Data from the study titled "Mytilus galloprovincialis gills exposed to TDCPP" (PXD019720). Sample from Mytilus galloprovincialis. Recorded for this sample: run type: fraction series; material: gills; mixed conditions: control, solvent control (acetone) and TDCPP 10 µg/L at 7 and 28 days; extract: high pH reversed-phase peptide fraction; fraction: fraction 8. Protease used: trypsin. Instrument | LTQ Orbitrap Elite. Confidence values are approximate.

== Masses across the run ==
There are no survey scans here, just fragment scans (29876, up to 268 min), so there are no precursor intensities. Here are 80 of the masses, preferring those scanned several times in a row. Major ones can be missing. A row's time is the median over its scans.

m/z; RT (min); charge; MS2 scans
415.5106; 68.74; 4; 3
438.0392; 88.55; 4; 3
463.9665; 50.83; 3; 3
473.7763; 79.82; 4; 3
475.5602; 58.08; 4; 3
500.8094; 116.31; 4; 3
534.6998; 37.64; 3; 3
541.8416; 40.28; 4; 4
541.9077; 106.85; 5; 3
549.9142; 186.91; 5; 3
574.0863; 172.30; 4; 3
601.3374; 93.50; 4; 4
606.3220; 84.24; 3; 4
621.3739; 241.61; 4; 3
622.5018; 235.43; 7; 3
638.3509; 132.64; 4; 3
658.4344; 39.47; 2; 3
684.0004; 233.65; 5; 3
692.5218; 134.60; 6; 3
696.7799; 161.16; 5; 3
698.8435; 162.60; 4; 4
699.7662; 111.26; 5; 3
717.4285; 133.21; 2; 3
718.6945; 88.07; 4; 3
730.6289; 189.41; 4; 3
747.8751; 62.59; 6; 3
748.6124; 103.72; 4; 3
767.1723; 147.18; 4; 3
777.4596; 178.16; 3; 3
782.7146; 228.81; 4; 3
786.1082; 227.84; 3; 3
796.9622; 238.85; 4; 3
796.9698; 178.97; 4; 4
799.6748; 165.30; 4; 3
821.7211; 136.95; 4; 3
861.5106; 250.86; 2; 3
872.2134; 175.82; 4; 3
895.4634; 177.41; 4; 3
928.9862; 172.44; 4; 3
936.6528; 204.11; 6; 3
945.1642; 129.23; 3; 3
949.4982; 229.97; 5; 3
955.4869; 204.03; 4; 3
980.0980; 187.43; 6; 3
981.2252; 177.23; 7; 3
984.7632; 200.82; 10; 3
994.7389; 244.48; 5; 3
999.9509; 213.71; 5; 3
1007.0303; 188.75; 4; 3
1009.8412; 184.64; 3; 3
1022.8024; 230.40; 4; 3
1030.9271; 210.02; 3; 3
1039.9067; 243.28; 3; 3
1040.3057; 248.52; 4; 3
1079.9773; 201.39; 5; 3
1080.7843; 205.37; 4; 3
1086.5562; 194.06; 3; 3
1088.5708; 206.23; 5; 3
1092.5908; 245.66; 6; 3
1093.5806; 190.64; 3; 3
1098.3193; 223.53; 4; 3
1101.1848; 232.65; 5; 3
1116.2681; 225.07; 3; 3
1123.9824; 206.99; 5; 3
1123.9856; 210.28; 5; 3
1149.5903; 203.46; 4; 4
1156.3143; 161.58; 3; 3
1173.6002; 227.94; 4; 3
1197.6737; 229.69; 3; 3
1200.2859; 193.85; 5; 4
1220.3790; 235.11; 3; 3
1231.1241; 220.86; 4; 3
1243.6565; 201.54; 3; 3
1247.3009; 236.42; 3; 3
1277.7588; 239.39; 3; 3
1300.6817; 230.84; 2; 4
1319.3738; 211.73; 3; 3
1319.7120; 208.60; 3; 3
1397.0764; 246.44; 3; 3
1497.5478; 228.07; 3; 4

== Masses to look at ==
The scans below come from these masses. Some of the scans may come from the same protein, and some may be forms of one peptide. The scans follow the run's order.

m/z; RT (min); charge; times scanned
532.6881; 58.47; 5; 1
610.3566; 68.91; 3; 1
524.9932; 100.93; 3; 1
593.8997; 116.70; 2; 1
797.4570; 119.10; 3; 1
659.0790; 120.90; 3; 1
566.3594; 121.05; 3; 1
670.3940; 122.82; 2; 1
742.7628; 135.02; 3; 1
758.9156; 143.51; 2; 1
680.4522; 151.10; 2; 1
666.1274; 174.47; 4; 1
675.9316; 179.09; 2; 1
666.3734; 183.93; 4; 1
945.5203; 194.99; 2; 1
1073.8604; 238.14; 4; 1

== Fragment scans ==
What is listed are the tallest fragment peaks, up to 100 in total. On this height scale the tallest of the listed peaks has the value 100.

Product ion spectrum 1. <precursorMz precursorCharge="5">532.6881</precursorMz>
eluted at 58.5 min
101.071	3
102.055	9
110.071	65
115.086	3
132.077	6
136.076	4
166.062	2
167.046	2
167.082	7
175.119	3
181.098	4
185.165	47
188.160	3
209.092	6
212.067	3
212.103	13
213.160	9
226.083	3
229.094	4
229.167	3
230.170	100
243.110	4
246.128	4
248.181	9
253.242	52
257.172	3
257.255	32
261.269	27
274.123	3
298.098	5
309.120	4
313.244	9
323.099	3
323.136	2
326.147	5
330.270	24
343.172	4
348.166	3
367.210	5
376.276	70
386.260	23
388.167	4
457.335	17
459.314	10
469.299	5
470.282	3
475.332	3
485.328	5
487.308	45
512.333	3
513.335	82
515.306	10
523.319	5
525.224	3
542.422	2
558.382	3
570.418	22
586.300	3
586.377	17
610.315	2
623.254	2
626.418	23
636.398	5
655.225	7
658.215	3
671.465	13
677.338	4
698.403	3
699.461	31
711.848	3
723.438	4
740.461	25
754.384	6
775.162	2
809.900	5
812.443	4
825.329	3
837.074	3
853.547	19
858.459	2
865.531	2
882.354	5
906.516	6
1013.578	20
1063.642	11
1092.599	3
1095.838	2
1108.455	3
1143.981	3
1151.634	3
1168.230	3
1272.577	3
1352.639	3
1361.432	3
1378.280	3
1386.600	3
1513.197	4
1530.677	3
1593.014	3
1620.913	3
Peptide: LVK(tmt)EPNNQGGNEHC(cam)INIHK(tmt) - 99%
Protein: C-type lectin domain-containing protein (MGAL_10B027282, A0A8B6EW47)
Marked peaks: 376.276 -> y_1 +K(tmt), 513.335 -> y_2 +H, 257.172 -> y_2(2+), 626.418 -> y_3 +I, 740.461 -> y_4 +N, 853.547 -> y_5 +I, 1013.578 -> y_6 +C(cam), 754.384 -> y_11(2+), 213.160 -> b_2 +LV, 570.418 -> b_3 +K(tmt), 699.461 -> b_4 +E, 723.438 -> y_4-17, 809.900 -> y_12-17(2+), 185.165 -> a_2, 542.422 -> a_3, 671.465 -> a_4, 229.094 -> GGN internal, 243.110 -> QGG internal, 326.147 -> PNN internal, 388.167 -> C(cam)IN internal, 525.224 -> HC(cam)IN internal, 586.377 -> VK(tmt)E internal, 698.403 -> K(tmt)EPN internal, 101.071 -> imm(Q), 102.055 -> imm(E), 110.071 -> imm(H), 230.170 -> whole tag

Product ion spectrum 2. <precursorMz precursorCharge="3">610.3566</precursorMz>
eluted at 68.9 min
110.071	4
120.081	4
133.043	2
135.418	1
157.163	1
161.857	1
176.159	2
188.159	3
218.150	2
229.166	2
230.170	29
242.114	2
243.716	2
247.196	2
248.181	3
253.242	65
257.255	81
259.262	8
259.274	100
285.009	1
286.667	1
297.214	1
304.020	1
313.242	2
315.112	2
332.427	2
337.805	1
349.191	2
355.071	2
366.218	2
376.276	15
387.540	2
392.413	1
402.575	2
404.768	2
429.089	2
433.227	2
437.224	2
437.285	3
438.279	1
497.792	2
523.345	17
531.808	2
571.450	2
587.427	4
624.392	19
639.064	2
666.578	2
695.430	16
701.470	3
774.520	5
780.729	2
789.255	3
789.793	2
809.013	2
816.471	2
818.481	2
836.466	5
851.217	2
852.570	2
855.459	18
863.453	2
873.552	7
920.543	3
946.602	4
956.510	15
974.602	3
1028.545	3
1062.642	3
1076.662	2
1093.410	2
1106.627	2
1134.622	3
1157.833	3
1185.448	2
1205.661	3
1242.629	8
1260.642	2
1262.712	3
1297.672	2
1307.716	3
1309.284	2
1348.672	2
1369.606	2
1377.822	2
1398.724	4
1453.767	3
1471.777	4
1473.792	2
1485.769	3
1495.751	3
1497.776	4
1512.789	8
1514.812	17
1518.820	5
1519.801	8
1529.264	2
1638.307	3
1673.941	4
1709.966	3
Peptide: (tmt)-K(tmt)NTATC(cam)ATFK(tmt) - 99%
Protein: Uncharacterized protein (MGAL_10B061575, A0A8B6EA84)
Marked peaks: 376.276 -> y_1 +K(tmt), 523.345 -> y_2 +F, 624.392 -> y_3 +T, 695.430 -> y_4 +A, 855.459 -> y_5 +C(cam), 956.510 -> y_6 +T, 1242.629 -> y_9 +NTA, 587.427 -> b_1 +(tmt)-K(tmt), 701.470 -> b_2 +N, 873.552 -> b_4 +TA, 437.285 -> b_4(2+), 974.602 -> b_5 +T, 1134.622 -> b_6 +C(cam), 1205.661 -> b_7 +A, 1453.767 -> b_9 +TF, 774.520 -> a_3, 946.602 -> a_5, 120.081 -> imm(F), 133.043 -> imm(C(cam)), 230.170 -> whole tag

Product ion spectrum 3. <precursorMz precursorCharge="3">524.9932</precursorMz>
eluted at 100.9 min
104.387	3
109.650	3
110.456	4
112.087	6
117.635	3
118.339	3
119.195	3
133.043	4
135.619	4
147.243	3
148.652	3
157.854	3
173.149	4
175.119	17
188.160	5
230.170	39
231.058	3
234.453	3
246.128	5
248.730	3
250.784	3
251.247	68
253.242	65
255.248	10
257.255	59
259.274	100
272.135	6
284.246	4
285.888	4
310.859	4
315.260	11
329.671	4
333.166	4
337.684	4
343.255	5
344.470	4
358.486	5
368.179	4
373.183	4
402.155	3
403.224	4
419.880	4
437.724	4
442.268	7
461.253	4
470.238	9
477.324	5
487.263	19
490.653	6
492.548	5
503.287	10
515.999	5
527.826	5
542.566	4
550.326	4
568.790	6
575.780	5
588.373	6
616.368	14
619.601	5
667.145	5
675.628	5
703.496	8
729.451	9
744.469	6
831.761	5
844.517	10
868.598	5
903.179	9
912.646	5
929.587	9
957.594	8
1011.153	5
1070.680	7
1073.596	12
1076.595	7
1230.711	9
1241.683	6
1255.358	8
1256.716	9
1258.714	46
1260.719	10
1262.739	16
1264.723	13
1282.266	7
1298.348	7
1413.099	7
Peptide: (tmt)-IC(cam)LLK(tmt)PTNR - 99%
Protein: SUEL-type lectin domain-containing protein (MGAL_10B065918, A0A8B6CG91)
Marked peaks: 175.119 -> y_1 +R, 487.263 -> y_4 +PTN, 844.517 -> y_5 +K(tmt), 957.594 -> y_6 +L, 1070.680 -> y_7 +L, 1230.711 -> y_8 +C(cam), 343.255 -> b_1 +(tmt)-I, 503.287 -> b_2 +C(cam), 616.368 -> b_3 +L, 729.451 -> b_4 +L, 272.135 -> y_2-17, 373.183 -> y_3-17, 470.238 -> y_4-17, 315.260 -> a_1, 588.373 -> a_3, 112.087 -> imm(R-17), 133.043 -> imm(C(cam)), 230.170 -> whole tag

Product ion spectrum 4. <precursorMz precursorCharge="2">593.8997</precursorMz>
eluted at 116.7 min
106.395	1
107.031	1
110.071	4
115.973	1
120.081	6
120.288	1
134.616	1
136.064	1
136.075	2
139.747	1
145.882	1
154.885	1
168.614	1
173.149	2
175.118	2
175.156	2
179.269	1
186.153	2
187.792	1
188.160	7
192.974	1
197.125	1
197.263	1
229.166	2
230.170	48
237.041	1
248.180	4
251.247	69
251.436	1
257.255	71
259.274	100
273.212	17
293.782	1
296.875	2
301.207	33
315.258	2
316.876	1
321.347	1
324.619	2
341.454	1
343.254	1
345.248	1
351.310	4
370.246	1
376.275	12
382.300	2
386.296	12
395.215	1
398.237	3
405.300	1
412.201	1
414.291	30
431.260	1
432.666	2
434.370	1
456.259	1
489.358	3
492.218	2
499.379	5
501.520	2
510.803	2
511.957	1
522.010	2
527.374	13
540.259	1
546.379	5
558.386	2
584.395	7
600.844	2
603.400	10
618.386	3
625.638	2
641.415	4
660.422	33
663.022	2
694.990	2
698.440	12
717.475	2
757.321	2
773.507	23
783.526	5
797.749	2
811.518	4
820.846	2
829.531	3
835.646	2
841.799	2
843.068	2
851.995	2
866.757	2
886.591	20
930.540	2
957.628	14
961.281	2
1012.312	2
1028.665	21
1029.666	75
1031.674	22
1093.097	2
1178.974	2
Peptide: (tmt)-ALINAVK(tmt) - 30%; else something unlisted - 70%
Protein: B box-type domain-containing protein (MGAL_10B003579, A0A8B6DZT7), if the peptide is right
Marked peaks: 376.275 -> y_1 +K(tmt), 546.379 -> y_3 +AV, 660.422 -> y_4 +N, 773.507 -> y_5 +I, 886.591 -> y_6 +L, 301.207 -> b_1 +(tmt)-A, 414.291 -> b_2 +L, 527.374 -> b_3 +I, 641.415 -> b_4 +N, 811.518 -> b_6 +AV, 273.212 -> a_1, 386.296 -> a_2, 499.379 -> a_3, 783.526 -> a_6, 398.237 -> INAV internal, 230.170 -> whole tag

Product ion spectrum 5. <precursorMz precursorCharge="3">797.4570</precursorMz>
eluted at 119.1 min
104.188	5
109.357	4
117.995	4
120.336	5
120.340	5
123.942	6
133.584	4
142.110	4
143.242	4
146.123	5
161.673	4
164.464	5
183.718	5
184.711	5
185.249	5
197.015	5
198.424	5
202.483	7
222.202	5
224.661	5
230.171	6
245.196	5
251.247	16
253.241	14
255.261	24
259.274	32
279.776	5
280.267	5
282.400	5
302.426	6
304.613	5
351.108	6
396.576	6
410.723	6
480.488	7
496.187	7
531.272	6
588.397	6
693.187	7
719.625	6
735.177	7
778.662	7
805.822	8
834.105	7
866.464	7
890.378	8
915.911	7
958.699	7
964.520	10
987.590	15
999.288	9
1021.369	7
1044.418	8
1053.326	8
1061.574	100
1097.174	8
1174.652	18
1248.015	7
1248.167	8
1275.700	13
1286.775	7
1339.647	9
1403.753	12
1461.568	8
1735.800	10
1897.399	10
Peptide: (tmt)-K(tmt)SNAQQTLPSIVQQYAR - 90%
Protein: Mitochondria-eating protein C-terminal domain-containing protein (MGAL_10B052415, A0A8B6DQT5)
Marked peaks: 964.520 -> y_8, 1061.574 -> y_9 +P, 1174.652 -> y_10 +L, 1275.700 -> y_11 +T, 1403.753 -> y_12 +Q, 987.590 -> b_5, 230.171 -> whole tag

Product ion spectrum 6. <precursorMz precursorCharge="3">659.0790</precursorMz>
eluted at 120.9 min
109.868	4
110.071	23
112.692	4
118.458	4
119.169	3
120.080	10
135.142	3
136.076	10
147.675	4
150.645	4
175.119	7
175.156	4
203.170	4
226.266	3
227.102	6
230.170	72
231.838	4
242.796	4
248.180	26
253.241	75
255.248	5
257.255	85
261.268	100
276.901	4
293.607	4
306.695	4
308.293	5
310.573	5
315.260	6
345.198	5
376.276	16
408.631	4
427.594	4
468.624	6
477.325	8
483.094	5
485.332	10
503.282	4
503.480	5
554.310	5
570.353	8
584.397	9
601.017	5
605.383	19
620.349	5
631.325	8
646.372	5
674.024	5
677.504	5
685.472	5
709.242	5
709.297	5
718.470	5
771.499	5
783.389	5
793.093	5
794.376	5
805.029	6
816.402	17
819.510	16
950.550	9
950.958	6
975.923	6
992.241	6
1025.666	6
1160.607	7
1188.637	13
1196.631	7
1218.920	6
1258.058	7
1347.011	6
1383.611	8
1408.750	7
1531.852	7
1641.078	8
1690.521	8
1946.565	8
Peptide: (tmt)-K(tmt)PEVLMTIQTK(tmt) - 90%
Protein: Myosin XVI (MGAL_10B077900, A0A8B6CD56)
Marked peaks: 376.276 -> y_1 +K(tmt), 477.325 -> y_2 +T, 605.383 -> y_3 +Q, 718.470 -> y_4 +I, 819.510 -> y_5 +T, 950.550 -> y_6 +M, 646.372 -> y_9(2+) +EVL, 1025.666 -> b_5, 570.353 -> b_6-17(2+), 230.170 -> whole tag

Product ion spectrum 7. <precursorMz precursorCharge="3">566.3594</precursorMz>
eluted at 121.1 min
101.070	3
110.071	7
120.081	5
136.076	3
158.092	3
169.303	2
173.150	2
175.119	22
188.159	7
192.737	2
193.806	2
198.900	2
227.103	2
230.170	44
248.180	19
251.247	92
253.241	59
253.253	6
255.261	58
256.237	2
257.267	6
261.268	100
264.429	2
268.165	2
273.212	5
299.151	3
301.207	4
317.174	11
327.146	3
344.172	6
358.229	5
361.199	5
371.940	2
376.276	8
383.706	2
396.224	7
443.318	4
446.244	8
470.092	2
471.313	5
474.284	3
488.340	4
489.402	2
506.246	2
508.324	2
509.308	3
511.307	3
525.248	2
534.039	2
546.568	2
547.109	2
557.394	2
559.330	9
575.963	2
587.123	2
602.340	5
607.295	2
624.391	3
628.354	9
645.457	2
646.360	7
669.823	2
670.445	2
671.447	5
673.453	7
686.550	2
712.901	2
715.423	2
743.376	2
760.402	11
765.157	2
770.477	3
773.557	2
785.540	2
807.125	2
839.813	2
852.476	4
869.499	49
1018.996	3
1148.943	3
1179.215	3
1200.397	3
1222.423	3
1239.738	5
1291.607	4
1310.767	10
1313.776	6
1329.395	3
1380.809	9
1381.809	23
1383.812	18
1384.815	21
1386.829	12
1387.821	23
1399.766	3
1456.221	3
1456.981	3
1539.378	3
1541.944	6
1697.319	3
Peptide: (tmt)-AGLK(tmt)PGIQIWR - 90%
Protein: Actin-modulator (MGAL_10B052904, A0A8B6HHG6)
Marked peaks: 175.119 -> y_1 +R, 361.199 -> y_2 +W, 474.284 -> y_3 +I, 602.340 -> y_4 +Q, 715.423 -> y_5 +I, 869.499 -> y_7 +PG, 301.207 -> b_1 +(tmt)-A, 358.229 -> b_2 +G, 471.313 -> b_3 +L, 158.092 -> y_1-17, 344.172 -> y_2-17, 852.476 -> y_7-17, 273.212 -> a_1, 443.318 -> a_3, 101.070 -> imm(Q), 230.170 -> whole tag

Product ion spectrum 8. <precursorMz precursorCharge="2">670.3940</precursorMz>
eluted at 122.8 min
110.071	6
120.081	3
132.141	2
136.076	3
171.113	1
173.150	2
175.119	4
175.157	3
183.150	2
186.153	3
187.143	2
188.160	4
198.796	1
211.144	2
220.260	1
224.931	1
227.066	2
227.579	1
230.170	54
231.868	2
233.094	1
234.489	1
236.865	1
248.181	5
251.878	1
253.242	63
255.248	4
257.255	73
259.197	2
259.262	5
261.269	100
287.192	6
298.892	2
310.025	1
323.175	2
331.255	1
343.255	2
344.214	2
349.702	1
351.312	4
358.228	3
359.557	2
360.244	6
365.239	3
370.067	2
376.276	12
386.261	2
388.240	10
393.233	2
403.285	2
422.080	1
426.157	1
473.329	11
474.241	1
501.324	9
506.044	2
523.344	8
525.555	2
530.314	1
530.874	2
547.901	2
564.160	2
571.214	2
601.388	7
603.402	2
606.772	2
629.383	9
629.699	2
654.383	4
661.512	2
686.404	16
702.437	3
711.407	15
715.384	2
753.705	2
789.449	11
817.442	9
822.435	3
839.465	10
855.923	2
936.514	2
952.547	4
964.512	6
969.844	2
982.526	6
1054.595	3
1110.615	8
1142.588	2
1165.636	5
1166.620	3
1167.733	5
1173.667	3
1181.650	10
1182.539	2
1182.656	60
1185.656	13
Peptide: (tmt)-GTLQGMFK(tmt) - 99%
Protein: Apoptosis inhibitor 5 (MGAL_10B004225, A0A8B6BZA9)
Marked peaks: 376.276 -> y_1 +K(tmt), 523.344 -> y_2 +F, 654.383 -> y_3 +M, 711.407 -> y_4 +G, 839.465 -> y_5 +Q, 952.547 -> y_6 +L, 287.192 -> b_1 +(tmt)-G, 388.240 -> b_2 +T, 501.324 -> b_3 +L, 629.383 -> b_4 +Q, 686.404 -> b_5 +G, 817.442 -> b_6 +M, 964.512 -> b_7 +F, 822.435 -> y_5-17, 259.197 -> a_1, 360.244 -> a_2, 473.329 -> a_3, 601.388 -> a_4, 789.449 -> a_6, 936.514 -> a_7, 120.081 -> imm(F), 230.170 -> whole tag

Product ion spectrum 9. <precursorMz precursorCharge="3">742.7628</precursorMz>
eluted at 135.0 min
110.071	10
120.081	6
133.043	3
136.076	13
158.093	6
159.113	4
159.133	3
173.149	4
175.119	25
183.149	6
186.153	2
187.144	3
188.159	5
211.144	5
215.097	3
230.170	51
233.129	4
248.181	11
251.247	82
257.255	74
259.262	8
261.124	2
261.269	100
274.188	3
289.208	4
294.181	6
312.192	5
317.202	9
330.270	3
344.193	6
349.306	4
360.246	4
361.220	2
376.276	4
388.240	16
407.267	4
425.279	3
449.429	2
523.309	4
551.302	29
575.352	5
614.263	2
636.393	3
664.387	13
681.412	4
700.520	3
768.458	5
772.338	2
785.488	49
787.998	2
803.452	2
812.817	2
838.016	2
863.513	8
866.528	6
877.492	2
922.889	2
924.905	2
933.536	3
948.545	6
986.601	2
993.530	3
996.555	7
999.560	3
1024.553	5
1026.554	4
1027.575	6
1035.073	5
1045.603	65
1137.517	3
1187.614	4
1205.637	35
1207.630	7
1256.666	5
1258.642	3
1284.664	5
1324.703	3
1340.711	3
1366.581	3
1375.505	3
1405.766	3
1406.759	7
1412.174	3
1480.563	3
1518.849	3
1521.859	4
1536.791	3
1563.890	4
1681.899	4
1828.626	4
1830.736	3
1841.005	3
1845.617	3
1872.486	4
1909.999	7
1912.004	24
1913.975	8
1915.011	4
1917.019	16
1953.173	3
Peptide: (tmt)-SAYIK(tmt)C(cam)PYPLTISVR - 99%
Protein: SUEL-type lectin domain-containing protein (MGAL_10B065918, A0A8B6CG91)
Marked peaks: 175.119 -> y_1 +R, 274.188 -> y_2 +V, 361.220 -> y_3 +S, 575.352 -> y_5 +TI, 785.488 -> y_7 +PL, 948.545 -> y_8 +Y, 1045.603 -> y_9 +P, 523.309 -> y_9(2+), 1205.637 -> y_10 +C(cam), 317.202 -> b_1 +(tmt)-S, 388.240 -> b_2 +A, 551.302 -> b_3 +Y, 664.387 -> b_4 +I, 933.536 -> b_12(2+), 158.093 -> y_1-17, 344.193 -> y_3-17, 768.458 -> y_7-17, 1187.614 -> y_10-18, 289.208 -> a_1, 360.246 -> a_2, 636.393 -> a_4, 294.181 -> PLT-18 internal, 312.192 -> PLT internal, 425.279 -> PLTI internal, 133.043 -> imm(C(cam)), 136.076 -> imm(Y), 230.170 -> whole tag

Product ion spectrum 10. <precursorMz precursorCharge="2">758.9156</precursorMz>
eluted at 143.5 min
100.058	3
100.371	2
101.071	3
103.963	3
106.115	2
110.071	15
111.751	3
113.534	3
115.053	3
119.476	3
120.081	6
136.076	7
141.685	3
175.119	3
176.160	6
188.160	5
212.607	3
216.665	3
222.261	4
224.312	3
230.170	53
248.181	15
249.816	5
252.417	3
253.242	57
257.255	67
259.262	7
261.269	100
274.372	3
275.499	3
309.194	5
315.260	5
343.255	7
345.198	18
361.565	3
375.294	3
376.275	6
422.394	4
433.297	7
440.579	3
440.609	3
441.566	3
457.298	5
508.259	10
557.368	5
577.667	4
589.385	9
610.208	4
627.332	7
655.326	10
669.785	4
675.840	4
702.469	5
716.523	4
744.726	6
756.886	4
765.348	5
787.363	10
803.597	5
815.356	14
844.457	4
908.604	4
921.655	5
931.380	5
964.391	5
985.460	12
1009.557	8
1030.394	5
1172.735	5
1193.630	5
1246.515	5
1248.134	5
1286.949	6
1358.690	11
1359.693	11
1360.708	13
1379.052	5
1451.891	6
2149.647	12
Peptide: (tmt)-DYFC(cam)IGVGK(tmt) - 99%
Protein: Uncharacterized protein (MGAL_10B061575, A0A8B6EA84)
Marked peaks: 376.275 -> y_1 +K(tmt), 433.297 -> y_2 +G, 589.385 -> y_4 +GV, 702.469 -> y_5 +I, 345.198 -> b_1 +(tmt)-D, 508.259 -> b_2 +Y, 655.326 -> b_3 +F, 815.356 -> b_4 +C(cam), 985.460 -> b_6 +IG, 627.332 -> a_3, 787.363 -> a_4, 120.081 -> imm(F), 136.076 -> imm(Y), 230.170 -> whole tag

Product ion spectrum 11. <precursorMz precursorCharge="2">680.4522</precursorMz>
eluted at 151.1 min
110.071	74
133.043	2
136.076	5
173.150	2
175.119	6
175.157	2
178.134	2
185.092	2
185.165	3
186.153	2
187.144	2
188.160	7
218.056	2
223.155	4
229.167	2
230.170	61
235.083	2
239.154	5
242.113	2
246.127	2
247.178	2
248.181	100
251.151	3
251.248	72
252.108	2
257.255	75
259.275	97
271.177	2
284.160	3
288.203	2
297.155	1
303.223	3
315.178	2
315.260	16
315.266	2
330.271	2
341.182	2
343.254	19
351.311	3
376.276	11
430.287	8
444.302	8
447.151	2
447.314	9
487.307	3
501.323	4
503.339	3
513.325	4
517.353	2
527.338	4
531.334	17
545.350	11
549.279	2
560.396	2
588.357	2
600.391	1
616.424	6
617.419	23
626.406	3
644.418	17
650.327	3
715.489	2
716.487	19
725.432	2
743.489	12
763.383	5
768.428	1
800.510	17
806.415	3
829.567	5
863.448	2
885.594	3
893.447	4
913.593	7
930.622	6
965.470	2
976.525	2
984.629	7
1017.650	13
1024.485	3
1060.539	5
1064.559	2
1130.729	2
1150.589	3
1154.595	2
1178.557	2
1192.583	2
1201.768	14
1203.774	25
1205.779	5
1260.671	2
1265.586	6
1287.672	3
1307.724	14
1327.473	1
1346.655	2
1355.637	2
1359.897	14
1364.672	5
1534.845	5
Peptide: (tmt)-LSTIVGLAK(tmt) - 99%
Protein: Succinate--CoA ligase [ADP-forming] subunit beta, mitochondrial (MGAL_10B061959, A0A8B6DSZ3)
Marked peaks: 376.276 -> y_1 +K(tmt), 447.314 -> y_2 +A, 560.396 -> y_3 +L, 617.419 -> y_4 +G, 716.487 -> y_5 +V, 829.567 -> y_6 +I, 930.622 -> y_7 +T, 1017.650 -> y_8 +S, 343.254 -> b_1 +(tmt)-L, 430.287 -> b_2 +S, 531.334 -> b_3 +T, 644.418 -> b_4 +I, 743.489 -> b_5 +V, 800.510 -> b_6 +G, 913.593 -> b_7 +L, 984.629 -> b_8 +A, 600.391 -> y_4-17, 513.325 -> b_3-18, 626.406 -> b_4-18, 315.260 -> a_1, 503.339 -> a_3, 616.424 -> a_4, 715.489 -> a_5, 885.594 -> a_7, 1359.897 -> precursor, 230.170 -> whole tag

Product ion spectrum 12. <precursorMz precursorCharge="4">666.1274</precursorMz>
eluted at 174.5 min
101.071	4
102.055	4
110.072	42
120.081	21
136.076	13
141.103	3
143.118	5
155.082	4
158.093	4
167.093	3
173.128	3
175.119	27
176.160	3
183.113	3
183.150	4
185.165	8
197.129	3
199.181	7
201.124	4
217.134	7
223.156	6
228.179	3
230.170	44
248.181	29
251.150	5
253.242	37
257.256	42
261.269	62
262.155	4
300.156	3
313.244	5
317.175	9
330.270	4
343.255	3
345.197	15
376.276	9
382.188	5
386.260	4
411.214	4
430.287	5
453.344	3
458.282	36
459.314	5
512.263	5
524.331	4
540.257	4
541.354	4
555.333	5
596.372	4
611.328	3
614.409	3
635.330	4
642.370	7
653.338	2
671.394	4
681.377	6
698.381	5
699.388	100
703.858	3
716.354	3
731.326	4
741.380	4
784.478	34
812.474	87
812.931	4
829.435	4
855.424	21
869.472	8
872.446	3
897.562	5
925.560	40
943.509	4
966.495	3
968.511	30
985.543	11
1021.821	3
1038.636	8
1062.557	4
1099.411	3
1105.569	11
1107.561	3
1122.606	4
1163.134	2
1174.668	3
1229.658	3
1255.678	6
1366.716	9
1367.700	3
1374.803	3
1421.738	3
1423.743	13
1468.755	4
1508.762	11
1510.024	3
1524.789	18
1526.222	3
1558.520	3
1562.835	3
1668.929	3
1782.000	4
Peptide: (tmt)-DLPSGLLLVTGPFHLNGC(cam)PLRR - 99%
Protein: Large ribosomal subunit protein eL6 (MGAL_10B089532, A0A8B6EI40)
Marked peaks: 175.119 -> y_1 +R, 541.354 -> y_4 +PLR, 872.446 -> y_7 +NGC(cam), 985.543 -> y_8 +L, 1122.606 -> y_9 +H, 635.330 -> y_10(2+) +F, 1366.716 -> y_11 +P, 1423.743 -> y_12 +G, 1524.789 -> y_13 +T, 345.197 -> b_1 +(tmt)-D, 458.282 -> b_2 +L, 555.333 -> b_3 +P, 642.370 -> b_4 +S, 699.388 -> b_5 +G, 812.474 -> b_6 +L, 925.560 -> b_7 +L, 1038.636 -> b_8 +L, 158.093 -> y_1-17, 524.331 -> y_4-17, 741.380 -> y_6-17, 855.424 -> y_7-17, 968.511 -> y_8-17, 1105.569 -> y_9-17, 703.858 -> y_12-17(2+), 681.377 -> b_5-18, 1374.803 -> b_12-18, 430.287 -> a_2, 671.394 -> a_5, 784.478 -> a_6, 897.562 -> a_7, 155.082 -> GP internal, 173.128 -> VT-28 internal, 183.113 -> VT-18 internal, 201.124 -> VT internal, 223.156 -> HL-28 internal, 251.150 -> HL internal, 382.188 -> PFH internal, 512.263 -> FHLN internal, 110.072 -> imm(H), 120.081 -> imm(F), 230.170 -> whole tag

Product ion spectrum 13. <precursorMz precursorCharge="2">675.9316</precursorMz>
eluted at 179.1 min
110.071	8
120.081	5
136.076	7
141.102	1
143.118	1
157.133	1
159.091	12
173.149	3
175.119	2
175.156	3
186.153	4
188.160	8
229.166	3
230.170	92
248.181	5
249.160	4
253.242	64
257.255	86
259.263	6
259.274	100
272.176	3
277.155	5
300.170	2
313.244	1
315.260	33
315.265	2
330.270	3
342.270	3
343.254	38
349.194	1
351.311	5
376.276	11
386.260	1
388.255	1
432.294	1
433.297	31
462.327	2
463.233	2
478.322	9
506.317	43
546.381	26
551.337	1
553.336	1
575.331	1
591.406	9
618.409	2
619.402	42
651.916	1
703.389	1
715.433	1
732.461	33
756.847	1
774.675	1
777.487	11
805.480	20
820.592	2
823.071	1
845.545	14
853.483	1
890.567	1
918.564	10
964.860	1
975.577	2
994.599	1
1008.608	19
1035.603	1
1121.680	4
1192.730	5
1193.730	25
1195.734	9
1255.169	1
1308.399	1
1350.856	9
Peptide: (tmt)-IYLWLGK(tmt) - 99%
Protein: Actin-modulator (MGAL_10B052904, A0A8B6HHG6)
Marked peaks: 376.276 -> y_1 +K(tmt), 433.297 -> y_2 +G, 546.381 -> y_3 +L, 732.461 -> y_4 +W, 845.545 -> y_5 +L, 1008.608 -> y_6 +Y, 343.254 -> b_1 +(tmt)-I, 506.317 -> b_2 +Y, 619.402 -> b_3 +L, 805.480 -> b_4 +W, 918.564 -> b_5 +L, 975.577 -> b_6 +G, 715.433 -> y_4-17, 315.260 -> a_1, 478.322 -> a_2, 591.406 -> a_3, 777.487 -> a_4, 890.567 -> a_5, 1350.856 -> precursor, 249.160 -> YL-28 internal, 272.176 -> LW-28 internal, 277.155 -> YL internal, 300.170 -> LW internal, 463.233 -> YLW internal, 136.076 -> imm(Y), 159.091 -> imm(W), 230.170 -> whole tag

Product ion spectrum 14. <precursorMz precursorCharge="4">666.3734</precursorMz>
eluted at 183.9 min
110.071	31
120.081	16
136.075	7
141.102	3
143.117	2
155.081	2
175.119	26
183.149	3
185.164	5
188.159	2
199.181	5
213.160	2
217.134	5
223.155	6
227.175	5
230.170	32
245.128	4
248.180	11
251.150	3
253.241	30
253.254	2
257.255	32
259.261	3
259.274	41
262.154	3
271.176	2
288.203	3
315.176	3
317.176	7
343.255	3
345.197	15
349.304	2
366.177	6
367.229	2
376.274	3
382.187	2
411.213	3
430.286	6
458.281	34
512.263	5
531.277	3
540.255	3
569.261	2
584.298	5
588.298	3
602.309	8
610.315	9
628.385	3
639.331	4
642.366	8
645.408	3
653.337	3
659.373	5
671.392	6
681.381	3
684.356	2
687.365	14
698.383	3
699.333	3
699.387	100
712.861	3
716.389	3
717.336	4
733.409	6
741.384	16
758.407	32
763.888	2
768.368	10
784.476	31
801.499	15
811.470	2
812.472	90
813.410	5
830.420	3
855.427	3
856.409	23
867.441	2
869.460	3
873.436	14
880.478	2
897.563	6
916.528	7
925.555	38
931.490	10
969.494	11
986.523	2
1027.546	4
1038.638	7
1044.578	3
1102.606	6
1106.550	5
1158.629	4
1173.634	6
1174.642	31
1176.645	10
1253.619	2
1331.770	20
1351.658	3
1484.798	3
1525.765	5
Compared with scan 12, this peptide measures about 0.98 Da heavier. The peaks in common include scan 12's b_1, b_2, b_4, b_5, b_6, b_7, b_8 and y_1. Shifted by that mass: scan 12's y_7 to 873.436, y_8 to 986.523, y_13 to 1525.765.
Peptide: (tmt)-DLPSGLLLVTGPFHLN(deam)GC(cam)PLRR - 99%
Protein: Large ribosomal subunit protein eL6 (MGAL_10B089532, A0A8B6EI40)
Marked peaks: 175.119 -> y_1 +R, 758.407 -> y_6, 873.436 -> y_7 +N(deam), 986.523 -> y_8 +L, 684.356 -> y_11(2+) +PFH, 712.861 -> y_12(2+) +G, 1525.765 -> y_13 +T, 869.460 -> y_15(2+) +LV, 345.197 -> b_1 +(tmt)-D, 458.281 -> b_2 +L, 642.366 -> b_4 +PS, 699.387 -> b_5 +G, 812.472 -> b_6 +L, 925.555 -> b_7 +L, 1038.638 -> b_8 +L, 741.384 -> y_6-17, 856.409 -> y_7-17, 969.494 -> y_8-17, 1106.550 -> y_9-17, 1253.619 -> y_10-17, 681.381 -> b_5-18, 430.286 -> a_2, 671.392 -> a_5, 784.476 -> a_6, 897.563 -> a_7, 155.081 -> GP internal, 185.164 -> LV-28 internal, 199.181 -> LL-28 internal, 213.160 -> LV internal, 217.134 -> PF-28 internal, 223.155 -> HL-28 internal, 227.175 -> LL internal, 245.128 -> PF internal, 251.150 -> HL internal, 366.177 -> HLN(deam) internal, 382.187 -> PFH internal, 110.071 -> imm(H), 120.081 -> imm(F), 230.170 -> whole tag

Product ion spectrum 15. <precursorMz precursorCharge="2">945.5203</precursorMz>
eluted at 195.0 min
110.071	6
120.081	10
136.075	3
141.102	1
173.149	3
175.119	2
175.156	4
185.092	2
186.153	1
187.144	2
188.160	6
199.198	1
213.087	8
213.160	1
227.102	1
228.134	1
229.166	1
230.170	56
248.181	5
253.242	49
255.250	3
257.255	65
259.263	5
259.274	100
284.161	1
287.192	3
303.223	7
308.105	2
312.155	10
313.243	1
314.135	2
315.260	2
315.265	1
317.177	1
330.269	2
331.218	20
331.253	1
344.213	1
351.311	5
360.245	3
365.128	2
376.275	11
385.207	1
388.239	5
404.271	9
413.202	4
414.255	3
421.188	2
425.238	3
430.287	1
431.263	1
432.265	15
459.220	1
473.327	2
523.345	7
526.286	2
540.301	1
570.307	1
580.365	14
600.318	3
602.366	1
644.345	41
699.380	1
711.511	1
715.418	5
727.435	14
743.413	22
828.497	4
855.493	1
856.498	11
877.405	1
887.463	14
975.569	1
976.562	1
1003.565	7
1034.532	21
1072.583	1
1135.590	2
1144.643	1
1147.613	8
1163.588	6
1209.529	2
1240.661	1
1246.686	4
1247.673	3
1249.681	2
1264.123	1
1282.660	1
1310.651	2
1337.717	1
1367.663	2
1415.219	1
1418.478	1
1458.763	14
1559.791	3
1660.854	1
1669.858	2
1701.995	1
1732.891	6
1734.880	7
Peptide: (tmt)-TTPDVIFC(cam)FGFK(tmt) - 99%
Protein: Small ribosomal subunit protein eS24 (MGAL_10B046296, A0A8B6BL09)
Marked peaks: 376.275 -> y_1 +K(tmt), 523.345 -> y_2 +F, 580.365 -> y_3 +G, 727.435 -> y_4 +F, 887.463 -> y_5 +C(cam), 1034.532 -> y_6 +F, 1147.613 -> y_7 +I, 1246.686 -> y_8 +V, 1458.763 -> y_10 +PD, 331.218 -> b_1 +(tmt)-T, 432.265 -> b_2 +T, 644.345 -> b_4 +PD, 743.413 -> b_5 +V, 856.498 -> b_6 +I, 1003.565 -> b_7 +F, 1163.588 -> b_8 +C(cam), 1310.651 -> b_9 +F, 414.255 -> b_2-18, 303.223 -> a_1, 404.271 -> a_2, 715.418 -> a_5, 828.497 -> a_6, 975.569 -> a_7, 312.155 -> PDV internal, 314.135 -> TPD internal, 365.128 -> C(cam)FG internal, 413.202 -> TPDV internal, 421.188 -> IFC(cam) internal, 425.238 -> PDVI internal, 120.081 -> imm(F), 230.170 -> whole tag

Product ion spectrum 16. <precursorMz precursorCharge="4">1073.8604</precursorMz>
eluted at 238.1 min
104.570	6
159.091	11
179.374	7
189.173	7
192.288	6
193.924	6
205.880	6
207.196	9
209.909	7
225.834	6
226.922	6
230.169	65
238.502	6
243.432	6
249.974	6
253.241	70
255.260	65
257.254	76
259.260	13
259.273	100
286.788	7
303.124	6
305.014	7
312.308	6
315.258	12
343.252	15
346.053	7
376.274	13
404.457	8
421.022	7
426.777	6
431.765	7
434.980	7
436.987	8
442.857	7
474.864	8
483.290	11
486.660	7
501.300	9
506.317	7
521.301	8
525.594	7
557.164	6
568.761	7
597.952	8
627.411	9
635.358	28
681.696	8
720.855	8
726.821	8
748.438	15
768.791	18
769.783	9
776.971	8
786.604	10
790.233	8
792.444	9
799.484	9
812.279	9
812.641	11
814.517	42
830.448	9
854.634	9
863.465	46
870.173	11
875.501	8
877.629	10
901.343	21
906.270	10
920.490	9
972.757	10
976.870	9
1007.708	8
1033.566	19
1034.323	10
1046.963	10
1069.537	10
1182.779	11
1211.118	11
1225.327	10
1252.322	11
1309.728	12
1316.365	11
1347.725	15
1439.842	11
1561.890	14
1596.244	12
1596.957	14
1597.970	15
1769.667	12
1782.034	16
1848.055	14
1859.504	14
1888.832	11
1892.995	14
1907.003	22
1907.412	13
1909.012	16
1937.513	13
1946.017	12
Peptide: (tmt)-LYELDGLK(tmt)DGPVDLGAIPADADWLNIVRPVLEK(tmt) - 90%
Protein: Ubiquitin carboxyl-terminal hydrolase (MGAL_10B093906, A0A8B6C5W8)
Marked peaks: 376.274 -> y_1 +K(tmt), 814.517 -> y_5, 1182.779 -> y_8 +IVR, 1782.034 -> y_13, 343.252 -> b_1 +(tmt)-L, 506.317 -> b_2 +Y, 635.358 -> b_3 +E, 748.438 -> b_4 +L, 863.465 -> b_5 +D, 920.490 -> b_6 +G, 1033.566 -> b_7 +L, 315.258 -> a_1, 159.091 -> imm(W), 230.169 -> whole tag

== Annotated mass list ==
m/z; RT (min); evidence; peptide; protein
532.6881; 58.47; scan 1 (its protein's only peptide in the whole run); LVK(tmt)EPNNQGGNEHC(cam)INIHK(tmt); C-type lectin domain-containing protein (A0A8B6EW47) (rests on one peptide)
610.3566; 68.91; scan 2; (tmt)-K(tmt)NTATC(cam)ATFK(tmt); Uncharacterized protein (A0A8B6EA84)
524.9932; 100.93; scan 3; (tmt)-IC(cam)LLK(tmt)PTNR; SUEL-type lectin domain-containing protein (A0A8B6CG91)
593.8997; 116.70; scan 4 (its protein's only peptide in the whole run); (tmt)-ALINAVK(tmt) (only a guess); B box-type domain-containing protein (A0A8B6DZT7), if the peptide is right (rests on one peptide)
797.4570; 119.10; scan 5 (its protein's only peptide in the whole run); (tmt)-K(tmt)SNAQQTLPSIVQQYAR; Mitochondria-eating protein C-terminal domain-containing protein (A0A8B6DQT5) (rests on one peptide)
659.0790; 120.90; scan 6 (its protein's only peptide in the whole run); (tmt)-K(tmt)PEVLMTIQTK(tmt); Myosin XVI (A0A8B6CD56) (rests on one peptide)
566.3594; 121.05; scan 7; (tmt)-AGLK(tmt)PGIQIWR; Actin-modulator (A0A8B6HHG6)
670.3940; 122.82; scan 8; (tmt)-GTLQGMFK(tmt); Apoptosis inhibitor 5 (A0A8B6BZA9)
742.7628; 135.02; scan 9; (tmt)-SAYIK(tmt)C(cam)PYPLTISVR; SUEL-type lectin domain-containing protein (A0A8B6CG91)
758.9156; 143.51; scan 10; (tmt)-DYFC(cam)IGVGK(tmt); Uncharacterized protein (A0A8B6EA84)
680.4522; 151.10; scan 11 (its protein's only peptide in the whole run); (tmt)-LSTIVGLAK(tmt); Succinate--CoA ligase [ADP-forming] subunit beta, mitochondrial (A0A8B6DSZ3) (rests on one peptide)
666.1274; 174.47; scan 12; (tmt)-DLPSGLLLVTGPFHLNGC(cam)PLRR; Large ribosomal subunit protein eL6 (A0A8B6EI40)
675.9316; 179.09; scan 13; (tmt)-IYLWLGK(tmt); Actin-modulator (A0A8B6HHG6)
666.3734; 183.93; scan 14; (tmt)-DLPSGLLLVTGPFHLN(deam)GC(cam)PLRR; Large ribosomal subunit protein eL6 (A0A8B6EI40)
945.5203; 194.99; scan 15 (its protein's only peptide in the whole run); (tmt)-TTPDVIFC(cam)FGFK(tmt); Small ribosomal subunit protein eS24 (A0A8B6BL09) (rests on one peptide)
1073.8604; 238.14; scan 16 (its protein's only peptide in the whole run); (tmt)-LYELDGLK(tmt)DGPVDLGAIPADADWLNIVRPVLEK(tmt); Ubiquitin carboxyl-terminal hydrolase (A0A8B6C5W8) (rests on one peptide)

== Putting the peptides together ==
- Scans 2 and 10: 2 peptides of Uncharacterized protein (MGAL_10B061575, A0A8B6EA84). These scans cover residues 83-92 and 130-138 of its 314 residues.
- Scans 3 and 9: 2 peptides of SUEL-type lectin domain-containing protein (MGAL_10B065918, A0A8B6CG91). These scans cover residues 31-45 and 85-93 of its 125 residues.
- Scans 7 and 13: 2 peptides of Actin-modulator (MGAL_10B052904, A0A8B6HHG6). These scans cover residues 41-51 and 203-209 of its 369 residues.